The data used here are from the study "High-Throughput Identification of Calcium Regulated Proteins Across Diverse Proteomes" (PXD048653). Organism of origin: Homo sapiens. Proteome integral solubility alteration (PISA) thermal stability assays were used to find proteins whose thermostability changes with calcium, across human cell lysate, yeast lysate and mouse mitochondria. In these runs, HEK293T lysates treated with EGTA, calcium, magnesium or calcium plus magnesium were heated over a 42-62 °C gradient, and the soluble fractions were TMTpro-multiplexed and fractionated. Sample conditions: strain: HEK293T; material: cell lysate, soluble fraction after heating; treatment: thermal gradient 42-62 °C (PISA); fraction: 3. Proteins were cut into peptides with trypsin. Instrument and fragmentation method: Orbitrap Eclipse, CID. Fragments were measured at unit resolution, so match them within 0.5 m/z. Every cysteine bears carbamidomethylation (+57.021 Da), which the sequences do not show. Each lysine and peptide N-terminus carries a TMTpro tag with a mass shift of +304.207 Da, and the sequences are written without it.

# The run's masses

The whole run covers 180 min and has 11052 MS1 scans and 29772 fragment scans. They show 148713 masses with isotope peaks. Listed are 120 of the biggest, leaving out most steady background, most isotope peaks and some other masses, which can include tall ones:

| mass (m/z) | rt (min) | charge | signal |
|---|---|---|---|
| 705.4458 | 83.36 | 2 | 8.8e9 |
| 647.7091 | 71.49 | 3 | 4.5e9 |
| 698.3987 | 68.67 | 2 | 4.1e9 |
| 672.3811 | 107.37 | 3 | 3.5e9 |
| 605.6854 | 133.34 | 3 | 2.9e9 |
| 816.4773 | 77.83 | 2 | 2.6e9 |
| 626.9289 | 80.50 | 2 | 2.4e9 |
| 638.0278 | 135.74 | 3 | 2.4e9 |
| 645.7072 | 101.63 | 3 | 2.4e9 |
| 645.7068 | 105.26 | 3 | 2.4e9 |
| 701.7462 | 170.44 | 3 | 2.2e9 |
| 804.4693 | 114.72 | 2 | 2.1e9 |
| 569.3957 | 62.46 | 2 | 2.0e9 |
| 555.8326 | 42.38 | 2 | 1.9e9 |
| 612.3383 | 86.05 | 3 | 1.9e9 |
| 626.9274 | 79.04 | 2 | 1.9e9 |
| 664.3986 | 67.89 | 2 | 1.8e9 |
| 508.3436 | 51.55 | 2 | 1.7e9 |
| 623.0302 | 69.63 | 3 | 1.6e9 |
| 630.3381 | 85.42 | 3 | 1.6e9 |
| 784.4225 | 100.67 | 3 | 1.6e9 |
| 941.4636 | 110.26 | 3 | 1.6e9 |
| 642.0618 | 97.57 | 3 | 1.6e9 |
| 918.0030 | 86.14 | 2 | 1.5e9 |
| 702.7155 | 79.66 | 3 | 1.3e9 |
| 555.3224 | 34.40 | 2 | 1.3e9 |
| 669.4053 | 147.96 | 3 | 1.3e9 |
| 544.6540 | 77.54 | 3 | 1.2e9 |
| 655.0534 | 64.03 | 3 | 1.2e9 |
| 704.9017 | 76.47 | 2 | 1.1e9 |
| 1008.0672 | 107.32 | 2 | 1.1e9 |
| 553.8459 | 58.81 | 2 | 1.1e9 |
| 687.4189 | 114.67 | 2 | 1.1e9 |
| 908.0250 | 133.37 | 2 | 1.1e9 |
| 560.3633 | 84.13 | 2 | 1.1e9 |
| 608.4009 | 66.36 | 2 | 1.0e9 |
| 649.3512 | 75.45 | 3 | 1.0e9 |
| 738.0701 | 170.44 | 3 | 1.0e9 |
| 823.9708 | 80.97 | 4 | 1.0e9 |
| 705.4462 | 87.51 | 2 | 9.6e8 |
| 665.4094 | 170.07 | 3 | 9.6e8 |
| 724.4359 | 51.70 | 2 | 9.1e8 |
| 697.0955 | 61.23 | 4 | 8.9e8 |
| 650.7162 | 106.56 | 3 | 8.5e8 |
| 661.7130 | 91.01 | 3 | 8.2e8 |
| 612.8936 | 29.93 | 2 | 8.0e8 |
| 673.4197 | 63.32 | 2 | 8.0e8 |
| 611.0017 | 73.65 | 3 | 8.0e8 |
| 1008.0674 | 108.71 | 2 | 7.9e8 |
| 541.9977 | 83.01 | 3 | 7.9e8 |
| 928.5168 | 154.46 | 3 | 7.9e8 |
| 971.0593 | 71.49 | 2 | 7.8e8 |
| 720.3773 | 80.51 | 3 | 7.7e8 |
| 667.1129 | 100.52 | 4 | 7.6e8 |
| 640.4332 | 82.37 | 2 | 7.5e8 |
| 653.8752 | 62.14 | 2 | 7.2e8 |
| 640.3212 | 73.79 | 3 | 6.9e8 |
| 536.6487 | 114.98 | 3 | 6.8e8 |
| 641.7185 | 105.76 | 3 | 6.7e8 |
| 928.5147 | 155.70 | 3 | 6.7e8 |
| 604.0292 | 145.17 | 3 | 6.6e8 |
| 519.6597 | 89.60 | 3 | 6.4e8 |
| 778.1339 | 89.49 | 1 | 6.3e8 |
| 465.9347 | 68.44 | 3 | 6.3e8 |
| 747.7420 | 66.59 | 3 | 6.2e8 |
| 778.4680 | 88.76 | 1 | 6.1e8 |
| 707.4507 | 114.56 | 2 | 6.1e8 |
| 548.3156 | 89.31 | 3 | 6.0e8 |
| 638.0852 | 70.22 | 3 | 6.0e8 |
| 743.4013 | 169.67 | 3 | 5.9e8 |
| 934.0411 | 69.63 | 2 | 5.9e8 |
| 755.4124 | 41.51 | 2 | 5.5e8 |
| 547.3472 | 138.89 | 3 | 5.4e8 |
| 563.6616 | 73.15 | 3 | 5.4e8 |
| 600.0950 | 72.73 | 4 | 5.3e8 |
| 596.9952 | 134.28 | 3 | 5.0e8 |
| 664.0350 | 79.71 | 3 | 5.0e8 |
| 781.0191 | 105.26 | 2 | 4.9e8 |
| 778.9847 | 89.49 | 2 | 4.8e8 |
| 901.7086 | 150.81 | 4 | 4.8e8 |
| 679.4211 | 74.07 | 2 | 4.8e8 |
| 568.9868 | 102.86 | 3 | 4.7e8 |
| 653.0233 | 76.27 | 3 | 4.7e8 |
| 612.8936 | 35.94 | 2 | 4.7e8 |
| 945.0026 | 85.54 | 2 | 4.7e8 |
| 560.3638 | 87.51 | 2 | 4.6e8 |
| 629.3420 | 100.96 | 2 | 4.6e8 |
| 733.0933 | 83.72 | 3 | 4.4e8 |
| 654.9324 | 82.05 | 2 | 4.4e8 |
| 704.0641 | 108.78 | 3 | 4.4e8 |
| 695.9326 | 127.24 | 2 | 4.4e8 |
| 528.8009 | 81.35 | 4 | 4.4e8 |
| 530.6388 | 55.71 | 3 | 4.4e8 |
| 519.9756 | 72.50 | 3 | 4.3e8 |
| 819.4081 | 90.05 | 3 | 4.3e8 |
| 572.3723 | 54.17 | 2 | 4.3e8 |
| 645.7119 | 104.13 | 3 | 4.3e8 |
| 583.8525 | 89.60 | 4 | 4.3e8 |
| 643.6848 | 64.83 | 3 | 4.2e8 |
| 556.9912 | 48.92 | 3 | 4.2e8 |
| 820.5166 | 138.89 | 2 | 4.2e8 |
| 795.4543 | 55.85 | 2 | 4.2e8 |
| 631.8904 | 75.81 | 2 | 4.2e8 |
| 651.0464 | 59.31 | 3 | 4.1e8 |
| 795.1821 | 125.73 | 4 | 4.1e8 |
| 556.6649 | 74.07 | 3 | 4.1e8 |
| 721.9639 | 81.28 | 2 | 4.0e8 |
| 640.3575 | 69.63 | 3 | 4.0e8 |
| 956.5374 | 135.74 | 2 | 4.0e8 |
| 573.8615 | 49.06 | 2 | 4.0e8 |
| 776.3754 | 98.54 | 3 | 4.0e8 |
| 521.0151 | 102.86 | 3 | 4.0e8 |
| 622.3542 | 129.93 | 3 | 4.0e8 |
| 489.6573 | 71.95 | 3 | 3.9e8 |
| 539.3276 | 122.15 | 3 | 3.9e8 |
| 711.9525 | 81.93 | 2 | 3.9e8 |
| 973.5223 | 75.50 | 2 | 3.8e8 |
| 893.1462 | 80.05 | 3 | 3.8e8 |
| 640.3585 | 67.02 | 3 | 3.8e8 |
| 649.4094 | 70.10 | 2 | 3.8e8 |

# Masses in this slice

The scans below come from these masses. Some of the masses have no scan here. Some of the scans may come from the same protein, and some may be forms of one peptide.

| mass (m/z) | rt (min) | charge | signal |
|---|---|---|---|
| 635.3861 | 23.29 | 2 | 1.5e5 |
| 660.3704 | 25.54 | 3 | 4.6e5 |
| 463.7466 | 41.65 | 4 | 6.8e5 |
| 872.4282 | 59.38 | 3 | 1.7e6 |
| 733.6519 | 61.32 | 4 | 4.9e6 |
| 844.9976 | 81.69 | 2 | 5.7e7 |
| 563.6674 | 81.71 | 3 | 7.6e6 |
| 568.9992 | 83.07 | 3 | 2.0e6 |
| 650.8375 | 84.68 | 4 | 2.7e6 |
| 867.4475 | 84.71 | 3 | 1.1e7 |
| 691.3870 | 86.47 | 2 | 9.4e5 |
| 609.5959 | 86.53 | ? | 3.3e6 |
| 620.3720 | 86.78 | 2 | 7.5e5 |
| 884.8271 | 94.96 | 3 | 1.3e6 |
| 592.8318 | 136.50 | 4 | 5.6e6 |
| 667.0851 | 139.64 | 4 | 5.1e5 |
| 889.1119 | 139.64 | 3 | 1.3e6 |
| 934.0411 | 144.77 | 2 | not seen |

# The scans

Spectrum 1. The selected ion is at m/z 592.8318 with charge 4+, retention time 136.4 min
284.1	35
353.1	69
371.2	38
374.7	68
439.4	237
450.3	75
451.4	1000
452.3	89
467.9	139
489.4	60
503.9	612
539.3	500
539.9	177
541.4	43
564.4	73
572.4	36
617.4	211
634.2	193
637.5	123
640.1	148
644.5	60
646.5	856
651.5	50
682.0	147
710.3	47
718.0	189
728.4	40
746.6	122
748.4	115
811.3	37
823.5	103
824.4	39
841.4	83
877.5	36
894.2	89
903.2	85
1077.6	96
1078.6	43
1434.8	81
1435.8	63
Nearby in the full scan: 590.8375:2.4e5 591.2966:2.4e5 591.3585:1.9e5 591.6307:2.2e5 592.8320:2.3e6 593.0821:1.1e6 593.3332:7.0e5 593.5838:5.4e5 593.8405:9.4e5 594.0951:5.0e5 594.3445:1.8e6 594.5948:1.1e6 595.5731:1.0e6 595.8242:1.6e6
Top candidate: LAQMEEAPLFPGESIK
Estimated confidence: 99%
From: Phosphatidylinositol-3-phosphate phosphatase MTMR1 (MTMR1, Q13613)
Identified fragments: 374.7 [b4^2+] | 439.4 [b5^2+] | 451.4 [y1] | 452.3 [y1 isotope] | 467.9 [y6^2+] | 489.4 [b2] | 503.9 [b6^2+] | 539.3 [b7^2+] | 541.4 [y7^2+] | 564.4 [y2] | 617.4 [b3] | 637.5 [y9-18^2+] | 644.5 [b9^2+] | 646.5 [y9^2+] | 651.5 [y3] | 682.0 [y10^2+] | 718.0 [b10^2+] | 746.6 [y11^2+] | 748.4 [b4] | 811.3 [y12^2+] | 877.5 [b5] | 894.2 [b14-18^2+] | 903.2 [b14^2+] | 1077.6 [b7] | 1078.6 [b7 isotope] | 1434.8 [b10] | 1435.8 [b10 isotope]

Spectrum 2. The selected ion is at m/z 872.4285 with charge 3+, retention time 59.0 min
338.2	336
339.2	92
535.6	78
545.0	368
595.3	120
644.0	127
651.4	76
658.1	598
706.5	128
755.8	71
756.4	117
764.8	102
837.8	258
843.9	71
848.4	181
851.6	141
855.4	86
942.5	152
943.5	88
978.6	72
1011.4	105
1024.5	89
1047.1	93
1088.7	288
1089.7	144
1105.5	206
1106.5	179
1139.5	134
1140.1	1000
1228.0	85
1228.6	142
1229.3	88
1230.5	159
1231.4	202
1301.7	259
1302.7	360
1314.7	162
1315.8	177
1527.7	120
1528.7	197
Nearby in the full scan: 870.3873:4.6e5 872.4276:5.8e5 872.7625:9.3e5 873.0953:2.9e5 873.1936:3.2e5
Top candidate: RGPVSGTEPEPVYSMEAADYR
Estimated confidence: 90%
From: Src substrate cortactin (CTTN, Q14247)
Identified fragments: 338.2 [y2] | 545.0 [b8^2+] | 595.3 [y5] | 651.4 [y11^2+] | 658.1 [b10^2+] | 706.5 [b11^2+] | 764.8 [y13^2+] | 837.8 [b13^2+] | 855.4 [y7] | 942.5 [y8] | 943.5 [y8 isotope] | 1011.4 [b16^2+] | 1088.7 [b8] | 1089.7 [b8 isotope] | 1105.5 [y9] | 1106.5 [y9 isotope] | 1139.5 [b19^2+] | 1301.7 [y11] | 1314.7 [b10] | 1527.7 [y13]

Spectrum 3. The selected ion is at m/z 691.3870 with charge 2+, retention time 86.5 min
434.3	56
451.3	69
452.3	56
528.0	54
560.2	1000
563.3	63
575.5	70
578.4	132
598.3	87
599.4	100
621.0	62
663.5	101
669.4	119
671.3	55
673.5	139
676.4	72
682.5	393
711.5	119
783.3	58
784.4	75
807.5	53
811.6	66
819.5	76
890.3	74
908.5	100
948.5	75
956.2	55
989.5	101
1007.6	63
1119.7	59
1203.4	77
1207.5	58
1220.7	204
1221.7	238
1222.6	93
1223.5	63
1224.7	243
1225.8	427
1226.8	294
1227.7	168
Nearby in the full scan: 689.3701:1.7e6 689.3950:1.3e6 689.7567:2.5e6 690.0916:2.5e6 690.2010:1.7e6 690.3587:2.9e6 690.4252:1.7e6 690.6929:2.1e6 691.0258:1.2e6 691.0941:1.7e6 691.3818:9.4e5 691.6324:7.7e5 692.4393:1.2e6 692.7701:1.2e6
Top candidate: EELMTVLSR
Estimated confidence: 99%
From: Laminin subunit alpha-3 (LAMA3, Q16787)
Identified fragments: 434.3 [b1] | 563.3 [b2] | 575.5 [y5] | 676.4 [b3] | 682.5 [parent-18^2+] | 807.5 [b4] | 819.5 [y7] | 908.5 [b5] | 948.5 [y8] | 989.5 [b6-18] | 1007.6 [b6]

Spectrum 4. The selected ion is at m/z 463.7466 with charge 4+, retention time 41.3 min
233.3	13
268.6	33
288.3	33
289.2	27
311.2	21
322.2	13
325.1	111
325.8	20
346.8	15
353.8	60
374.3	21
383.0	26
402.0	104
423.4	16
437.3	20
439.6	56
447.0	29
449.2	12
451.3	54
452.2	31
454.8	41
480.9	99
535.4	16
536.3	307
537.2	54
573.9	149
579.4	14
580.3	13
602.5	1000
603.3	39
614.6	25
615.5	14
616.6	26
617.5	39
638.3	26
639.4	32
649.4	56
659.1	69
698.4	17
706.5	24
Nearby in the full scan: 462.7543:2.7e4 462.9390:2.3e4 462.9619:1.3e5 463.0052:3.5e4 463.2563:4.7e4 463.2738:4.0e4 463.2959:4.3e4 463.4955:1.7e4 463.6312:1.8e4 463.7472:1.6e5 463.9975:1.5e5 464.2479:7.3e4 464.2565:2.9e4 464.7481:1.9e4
Top candidate: CALGWDHQEK
Estimated confidence: 99%
From: Src substrate cortactin (CTTN, Q14247)
Identified fragments: 325.1 [b3^2+] | 402.0 [y7^3+] | 437.3 [a1] | 451.3 [y1] | 480.9 [y5^2+] | 536.3 [b2] | 537.2 [b2 isotope] | 573.9 [y6^2+] | 602.5 [y7^2+] | 649.4 [b3] | 659.1 [y8^2+] | 706.5 [b4]

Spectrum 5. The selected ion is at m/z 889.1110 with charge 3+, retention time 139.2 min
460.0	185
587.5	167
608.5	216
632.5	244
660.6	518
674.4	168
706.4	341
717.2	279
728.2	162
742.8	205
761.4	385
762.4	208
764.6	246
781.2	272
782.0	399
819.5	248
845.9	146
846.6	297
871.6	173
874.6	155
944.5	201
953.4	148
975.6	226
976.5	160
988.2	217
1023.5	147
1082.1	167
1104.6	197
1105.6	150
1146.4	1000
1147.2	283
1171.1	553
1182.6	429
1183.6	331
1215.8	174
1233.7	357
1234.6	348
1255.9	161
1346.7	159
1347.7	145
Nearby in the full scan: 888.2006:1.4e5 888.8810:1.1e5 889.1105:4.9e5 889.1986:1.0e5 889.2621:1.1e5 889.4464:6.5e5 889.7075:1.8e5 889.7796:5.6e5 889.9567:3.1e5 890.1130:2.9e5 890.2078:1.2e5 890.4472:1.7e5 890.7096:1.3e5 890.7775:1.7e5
Top candidate: NSTPFMAEHLEETLSAVTNNR
Estimated confidence: 90%
From: Eukaryotic translation initiation factor 4E transporter (EIF4ENIF1, Q9NRA8)
Identified fragments: 608.5 [y11-18^2+] | 660.6 [b9^2+] | 674.4 [y6] | 717.2 [b10^2+] | 742.8 [y13^2+] | 761.4 [y7] | 762.4 [y7 isotope] | 845.9 [b12^2+] | 874.6 [y8] | 953.4 [b14^2+] | 975.6 [y9] | 976.5 [y9 isotope] | 1104.6 [y10] | 1105.6 [y10 isotope] | 1182.6 [b8] | 1183.6 [b8 isotope] | 1233.7 [y11] | 1234.6 [y11 isotope] | 1346.7 [y12] | 1347.7 [y12 isotope]

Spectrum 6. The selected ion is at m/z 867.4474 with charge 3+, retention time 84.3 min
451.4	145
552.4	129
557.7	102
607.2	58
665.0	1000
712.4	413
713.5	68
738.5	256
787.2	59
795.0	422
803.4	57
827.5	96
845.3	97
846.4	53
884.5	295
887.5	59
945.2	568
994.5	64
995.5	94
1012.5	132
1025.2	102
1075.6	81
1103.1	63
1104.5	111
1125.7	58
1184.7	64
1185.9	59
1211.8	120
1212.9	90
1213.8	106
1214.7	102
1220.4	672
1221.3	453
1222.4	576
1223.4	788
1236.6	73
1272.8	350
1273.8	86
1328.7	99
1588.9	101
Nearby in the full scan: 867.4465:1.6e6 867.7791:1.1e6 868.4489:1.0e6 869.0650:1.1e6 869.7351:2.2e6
Top candidate: YYRPTEVDFLQGDCTK
Estimated confidence: 99%
From: GDP-mannose 4,6 dehydratase (GMDS, O60547)
Identified fragments: 451.4 [y1] | 552.4 [y2] | 557.7 [b6^2+] | 607.2 [b7^2+] | 665.0 [b8^2+] | 712.4 [y3] | 713.5 [y3 isotope] | 738.5 [b9^2+] | 795.0 [b10^2+] | 827.5 [y4] | 884.5 [y5 or b4] | 887.5 [b12^2+] | 945.2 [b13^2+] | 994.5 [y6-18] | 995.5 [y6-17] | 1012.5 [y6] | 1025.2 [b14^2+] | 1075.6 [b15^2+] | 1125.7 [y7] | 1213.8 [b7] | 1214.7 [b7 isotope] | 1272.8 [y8] | 1273.8 [y8 isotope] | 1328.7 [b8] | 1588.9 [b10]

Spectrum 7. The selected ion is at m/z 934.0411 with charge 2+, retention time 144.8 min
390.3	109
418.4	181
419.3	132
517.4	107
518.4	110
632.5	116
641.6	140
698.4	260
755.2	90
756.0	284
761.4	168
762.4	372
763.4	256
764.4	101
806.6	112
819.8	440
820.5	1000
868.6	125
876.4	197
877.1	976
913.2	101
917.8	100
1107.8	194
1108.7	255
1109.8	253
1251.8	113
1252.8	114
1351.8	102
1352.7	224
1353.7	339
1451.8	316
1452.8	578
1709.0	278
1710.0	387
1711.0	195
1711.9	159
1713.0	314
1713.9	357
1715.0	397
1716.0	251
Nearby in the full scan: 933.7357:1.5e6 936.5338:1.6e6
Top candidate: IVTGFNGIPFTIQR
Estimated confidence: 90%
From: Serine/threonine-protein phosphatase 4 regulatory subunit 2 (PPP4R2, Q9NY27)
Identified fragments: 390.3 [a1] | 418.4 [b1] | 517.4 [b2 or y4] | 761.4 [y6] | 1451.8 [b11]

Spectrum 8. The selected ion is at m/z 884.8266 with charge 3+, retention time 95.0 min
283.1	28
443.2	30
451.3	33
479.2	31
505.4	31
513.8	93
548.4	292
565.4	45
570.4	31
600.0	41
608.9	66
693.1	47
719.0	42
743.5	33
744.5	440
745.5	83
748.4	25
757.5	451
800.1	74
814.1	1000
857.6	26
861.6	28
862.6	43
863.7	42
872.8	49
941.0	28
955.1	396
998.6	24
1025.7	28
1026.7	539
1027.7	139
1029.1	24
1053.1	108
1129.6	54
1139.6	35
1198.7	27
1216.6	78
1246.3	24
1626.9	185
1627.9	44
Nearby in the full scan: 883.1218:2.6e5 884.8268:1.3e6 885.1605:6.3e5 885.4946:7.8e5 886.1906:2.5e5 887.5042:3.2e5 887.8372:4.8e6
Top candidate: NLESHLMSPAEIPGQPVPK
Estimated confidence: 99%
From: Eukaryotic translation initiation factor 4E transporter (EIF4ENIF1, Q9NRA8)
Identified fragments: 443.2 [b5^2+] | 451.3 [y1] | 513.8 [y7^2+] | 548.4 [y2] | 565.4 [b7^2+] | 570.4 [y8^2+] | 608.9 [b8^2+] | 693.1 [b10^2+] | 719.0 [y11^2+] | 744.5 [y4] | 745.5 [y4 isotope] | 757.5 [b11^2+] | 814.1 [b12^2+] | 857.6 [a5] | 862.6 [b13^2+] | 955.1 [b15^2+] | 998.6 [b6] | 1026.7 [y7] | 1027.7 [y7 isotope] | 1053.1 [b17^2+] | 1129.6 [b7] | 1139.6 [y8] | 1198.7 [b8-18] | 1216.6 [b8] | 1626.9 [b12] | 1627.9 [b12 isotope]

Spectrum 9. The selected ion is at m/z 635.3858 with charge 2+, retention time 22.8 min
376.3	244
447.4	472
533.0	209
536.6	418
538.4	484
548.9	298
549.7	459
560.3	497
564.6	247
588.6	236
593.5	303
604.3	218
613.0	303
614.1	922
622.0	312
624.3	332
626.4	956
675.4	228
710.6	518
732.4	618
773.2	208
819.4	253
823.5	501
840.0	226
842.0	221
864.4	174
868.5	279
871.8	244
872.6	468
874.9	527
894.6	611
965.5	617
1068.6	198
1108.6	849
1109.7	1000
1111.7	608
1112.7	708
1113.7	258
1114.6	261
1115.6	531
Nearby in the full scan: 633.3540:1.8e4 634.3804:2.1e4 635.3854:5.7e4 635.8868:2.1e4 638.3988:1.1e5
Top candidate: AALGDSK
Estimated confidence: 98%
From: Eukaryotic translation initiation factor 4E transporter (EIF4ENIF1, Q9NRA8)
Identified fragments: 376.3 [b1] | 447.4 [b2] | 538.4 [y2] | 560.3 [b3] | 626.4 [parent-18^2+] | 710.6 [y4] | 732.4 [b5] | 819.4 [b6] | 823.5 [y5] | 894.6 [y6]

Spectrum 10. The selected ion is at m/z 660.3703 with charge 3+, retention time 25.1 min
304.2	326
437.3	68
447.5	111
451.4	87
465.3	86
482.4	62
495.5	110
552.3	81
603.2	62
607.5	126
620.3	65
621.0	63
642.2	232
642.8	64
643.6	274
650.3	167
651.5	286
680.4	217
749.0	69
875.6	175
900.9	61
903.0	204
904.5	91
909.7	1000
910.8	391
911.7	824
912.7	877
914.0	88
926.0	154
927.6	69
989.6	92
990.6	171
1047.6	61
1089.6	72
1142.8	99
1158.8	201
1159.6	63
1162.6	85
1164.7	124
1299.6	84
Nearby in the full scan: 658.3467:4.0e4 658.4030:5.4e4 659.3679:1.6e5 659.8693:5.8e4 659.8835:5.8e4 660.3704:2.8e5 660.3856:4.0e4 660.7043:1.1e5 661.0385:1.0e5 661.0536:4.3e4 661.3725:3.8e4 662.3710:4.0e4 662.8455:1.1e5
Top candidate: CSQPLVGPNDKR
Estimated confidence: 99%
From: Phosphatidylinositol-3-phosphate phosphatase MTMR1 (MTMR1, Q13613)
Identified fragments: 304.2 [y2^2+] | 437.3 [a1] | 465.3 [b1] | 495.5 [b6^2+] | 552.3 [b2] | 607.5 [y2] | 620.3 [b9-18^2+] | 650.3 [y9^2+] | 680.4 [b3] | 749.0 [y11-18^2+] | 903.0 [b11^2+] | 989.6 [b6] | 990.6 [y6] | 1089.6 [y7]

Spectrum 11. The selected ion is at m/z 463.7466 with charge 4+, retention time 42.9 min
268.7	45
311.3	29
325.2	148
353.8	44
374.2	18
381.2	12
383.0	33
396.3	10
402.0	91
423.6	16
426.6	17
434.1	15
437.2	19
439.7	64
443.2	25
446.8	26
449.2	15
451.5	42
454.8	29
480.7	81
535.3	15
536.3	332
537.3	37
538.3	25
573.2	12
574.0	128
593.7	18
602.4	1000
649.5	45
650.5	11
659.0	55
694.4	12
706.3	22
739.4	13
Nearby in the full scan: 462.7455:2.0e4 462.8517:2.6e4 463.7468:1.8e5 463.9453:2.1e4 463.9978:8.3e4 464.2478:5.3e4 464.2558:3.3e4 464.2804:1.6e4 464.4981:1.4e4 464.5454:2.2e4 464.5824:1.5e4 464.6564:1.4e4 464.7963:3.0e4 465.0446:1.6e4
The same precursor as scan 4, but 2 min later. The peaks in common include that scan's b3^2+, b4, y1, y5^2+, y6^2+, y7^2+, y7^3+ and y8^2+.
Top candidate: CALGWDHQEK
Estimated confidence: 99%
From: Src substrate cortactin (CTTN, Q14247)
Identified fragments: 325.2 [b3^2+] | 402.0 [y7^3+] | 439.7 [y8^3+] | 446.8 [b5^2+] | 451.5 [y1] | 480.7 [y5^2+] | 536.3 [b2] | 537.3 [b2 isotope] | 574.0 [y6^2+] | 602.4 [y7^2+] | 649.5 [b3] | 650.5 [b3 isotope] | 659.0 [y8^2+] | 706.3 [b4]

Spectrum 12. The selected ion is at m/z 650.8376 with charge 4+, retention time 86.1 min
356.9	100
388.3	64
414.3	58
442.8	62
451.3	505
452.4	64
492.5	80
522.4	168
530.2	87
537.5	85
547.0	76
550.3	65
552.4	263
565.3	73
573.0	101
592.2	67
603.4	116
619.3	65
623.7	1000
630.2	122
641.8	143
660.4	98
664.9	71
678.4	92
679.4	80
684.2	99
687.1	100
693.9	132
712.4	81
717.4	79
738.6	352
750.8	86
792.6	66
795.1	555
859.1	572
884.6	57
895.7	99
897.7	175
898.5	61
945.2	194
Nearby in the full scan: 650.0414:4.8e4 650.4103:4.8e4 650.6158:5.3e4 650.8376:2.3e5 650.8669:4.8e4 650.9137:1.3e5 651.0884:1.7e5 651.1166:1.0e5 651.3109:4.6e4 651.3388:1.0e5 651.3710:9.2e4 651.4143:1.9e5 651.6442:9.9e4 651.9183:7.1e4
The same neutral mass as scan 6, in a different charge state, but 2 min later. The peaks in common include that scan's b8^2+, b9^2+, b10^2+, b13^2+, y1, y2 and y3.
Top candidate: YYRPTEVDFLQGDCTK
Estimated confidence: 99%
From: GDP-mannose 4,6 dehydratase (GMDS, O60547)
Identified fragments: 356.9 [y3^2+] | 414.3 [y4^2+] | 451.3 [y1] | 452.4 [y1 isotope] | 552.4 [y2] | 603.4 [a2] | 664.9 [b8^2+] | 712.4 [y3] | 738.6 [b9^2+] | 795.1 [b10^2+] | 859.1 [y12^2+ or b11^2+] | 945.2 [b13^2+]

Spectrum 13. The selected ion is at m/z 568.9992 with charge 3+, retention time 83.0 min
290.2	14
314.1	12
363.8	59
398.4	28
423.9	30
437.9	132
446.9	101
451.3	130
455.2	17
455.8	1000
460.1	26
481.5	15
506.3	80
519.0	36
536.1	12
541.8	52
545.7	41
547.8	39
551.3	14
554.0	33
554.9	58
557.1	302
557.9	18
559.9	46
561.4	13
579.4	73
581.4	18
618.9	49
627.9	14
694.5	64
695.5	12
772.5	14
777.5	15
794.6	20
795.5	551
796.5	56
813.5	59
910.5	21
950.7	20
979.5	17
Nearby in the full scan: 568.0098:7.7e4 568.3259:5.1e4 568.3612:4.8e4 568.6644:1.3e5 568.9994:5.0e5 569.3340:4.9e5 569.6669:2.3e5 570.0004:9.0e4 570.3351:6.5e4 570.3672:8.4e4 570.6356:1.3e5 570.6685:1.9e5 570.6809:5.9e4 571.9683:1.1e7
Top candidate: YLLTPSM(+15.99)QK
Estimated confidence: 99%
From: Proteasome assembly chaperone 2 (PSMG2, Q969U7)
Identified fragments: 363.8 [y3^2+] | 437.9 [b5-18^2+] | 446.9 [b5^2+ or y5-18^2+] | 451.3 [y1] | 455.8 [y5^2+] | 506.3 [y6^2+] | 554.0 [y7-18^2+] | 579.4 [y2] | 581.4 [b2] | 694.5 [b3] | 695.5 [b3 isotope] | 795.5 [b4] | 813.5 [y4] | 910.5 [y5]

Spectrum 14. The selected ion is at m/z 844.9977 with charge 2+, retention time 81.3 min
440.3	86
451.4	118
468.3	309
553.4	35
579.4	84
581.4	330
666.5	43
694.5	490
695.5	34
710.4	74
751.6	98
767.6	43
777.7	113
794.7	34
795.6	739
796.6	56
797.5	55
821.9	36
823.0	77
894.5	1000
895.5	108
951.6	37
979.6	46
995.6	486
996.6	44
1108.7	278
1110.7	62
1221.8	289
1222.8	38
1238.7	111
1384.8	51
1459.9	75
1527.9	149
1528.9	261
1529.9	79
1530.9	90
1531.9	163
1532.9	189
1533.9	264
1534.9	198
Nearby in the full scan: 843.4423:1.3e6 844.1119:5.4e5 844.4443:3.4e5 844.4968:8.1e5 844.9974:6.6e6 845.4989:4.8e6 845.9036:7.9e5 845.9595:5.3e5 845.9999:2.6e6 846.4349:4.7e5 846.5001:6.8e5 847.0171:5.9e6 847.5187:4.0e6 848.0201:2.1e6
Compared with scan 13, this peptide measures about 15.99 Da lighter. Shared peaks include that scan's b2, b3, b4, y1 and y2. Shifted by that mass: scan 13's y5 to 894.5.
Top candidate: YLLTPSMQK
Estimated confidence: 99%
From: Proteasome assembly chaperone 2 (PSMG2, Q969U7)
Identified fragments: 440.3 [a1] | 451.4 [y1] | 468.3 [b1] | 553.4 [a2] | 579.4 [y2] | 581.4 [b2] | 666.5 [a3] | 694.5 [b3] | 695.5 [b3 isotope] | 710.4 [y3] | 767.6 [a4] | 795.6 [b4] | 796.6 [b4 isotope] | 894.5 [y5] | 895.5 [y5 isotope] | 951.6 [a6] | 979.6 [b6] | 995.6 [y6] | 996.6 [y6 isotope] | 1108.7 [y7] | 1110.7 [b7] | 1221.8 [y8] | 1222.8 [y8 isotope] | 1238.7 [b8]

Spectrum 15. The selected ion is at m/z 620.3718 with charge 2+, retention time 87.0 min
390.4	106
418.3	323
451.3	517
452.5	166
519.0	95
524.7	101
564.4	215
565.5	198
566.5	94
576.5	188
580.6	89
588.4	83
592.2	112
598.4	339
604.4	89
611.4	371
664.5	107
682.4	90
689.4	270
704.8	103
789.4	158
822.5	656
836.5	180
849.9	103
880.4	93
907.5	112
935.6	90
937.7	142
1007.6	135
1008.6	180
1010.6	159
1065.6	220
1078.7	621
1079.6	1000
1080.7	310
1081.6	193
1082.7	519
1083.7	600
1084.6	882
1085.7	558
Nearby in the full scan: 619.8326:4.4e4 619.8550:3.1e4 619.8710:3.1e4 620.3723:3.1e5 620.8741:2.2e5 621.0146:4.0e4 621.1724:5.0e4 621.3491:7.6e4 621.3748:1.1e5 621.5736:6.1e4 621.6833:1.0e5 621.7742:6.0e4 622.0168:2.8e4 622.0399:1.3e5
Top candidate: LGTLFTAGR
Estimated confidence: 99%
From: Beta/gamma crystallin domain-containing protein 1 (CRYBG1, Q9Y4K1)
Identified fragments: 390.4 [a1] | 418.3 [b1] | 576.5 [b3] | 611.4 [parent-18^2+] | 664.5 [y6] | 689.4 [b4] | 822.5 [y8] | 836.5 [b5] | 937.7 [b6] | 1008.6 [b7] | 1065.6 [b8]

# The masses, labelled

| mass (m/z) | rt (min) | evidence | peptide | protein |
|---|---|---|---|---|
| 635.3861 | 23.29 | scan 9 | AALGDSK | EIF4ENIF1 |
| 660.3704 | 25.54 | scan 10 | CSQPLVGPNDKR | MTMR1 |
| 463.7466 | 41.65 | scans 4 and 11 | CALGWDHQEK | CTTN |
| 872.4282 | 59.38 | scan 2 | RGPVSGTEPEPVYSMEAADYR | CTTN |
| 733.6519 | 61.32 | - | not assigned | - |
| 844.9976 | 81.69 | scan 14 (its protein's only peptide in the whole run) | YLLTPSMQK | PSMG2 (rests on one peptide) |
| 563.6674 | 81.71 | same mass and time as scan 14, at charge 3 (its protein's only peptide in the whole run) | YLLTPSMQK | PSMG2 (rests on one peptide) |
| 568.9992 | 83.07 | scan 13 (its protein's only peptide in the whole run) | YLLTPSM(+15.99)QK | PSMG2 (rests on one peptide) |
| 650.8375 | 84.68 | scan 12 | YYRPTEVDFLQGDCTK | GMDS |
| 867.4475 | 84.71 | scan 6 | YYRPTEVDFLQGDCTK | GMDS |
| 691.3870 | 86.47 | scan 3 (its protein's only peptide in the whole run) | EELMTVLSR | LAMA3 (rests on one peptide) |
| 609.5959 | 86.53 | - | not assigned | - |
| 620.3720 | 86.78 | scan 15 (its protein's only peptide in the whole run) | LGTLFTAGR | CRYBG1 (rests on one peptide) |
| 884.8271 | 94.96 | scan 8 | NLESHLMSPAEIPGQPVPK | EIF4ENIF1 |
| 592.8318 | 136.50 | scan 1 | LAQMEEAPLFPGESIK | MTMR1 |
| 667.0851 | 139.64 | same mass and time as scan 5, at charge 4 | NSTPFMAEHLEETLSAVTNNR | EIF4ENIF1 |
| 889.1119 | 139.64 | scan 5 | NSTPFMAEHLEETLSAVTNNR | EIF4ENIF1 |
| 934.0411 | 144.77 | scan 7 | IVTGFNGIPFTIQR | PPP4R2 |

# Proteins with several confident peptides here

- Scans 1 and 10: 2 peptides of Phosphatidylinositol-3-phosphate phosphatase MTMR1 (MTMR1, Q13613). These scans cover residues 92-107 and 305-316 of its 665 residues.
- Scans 2, 4 and 11: 2 peptides of Src substrate cortactin (CTTN, Q14247). These scans cover residues 246-255 and 434-454 of its 550 residues.
- Scans 5, 8 and 9: 3 peptides of Eukaryotic translation initiation factor 4E transporter (EIF4ENIF1, Q9NRA8). These scans cover residues 453-473, 506-524 and 721-727 of its 985 residues.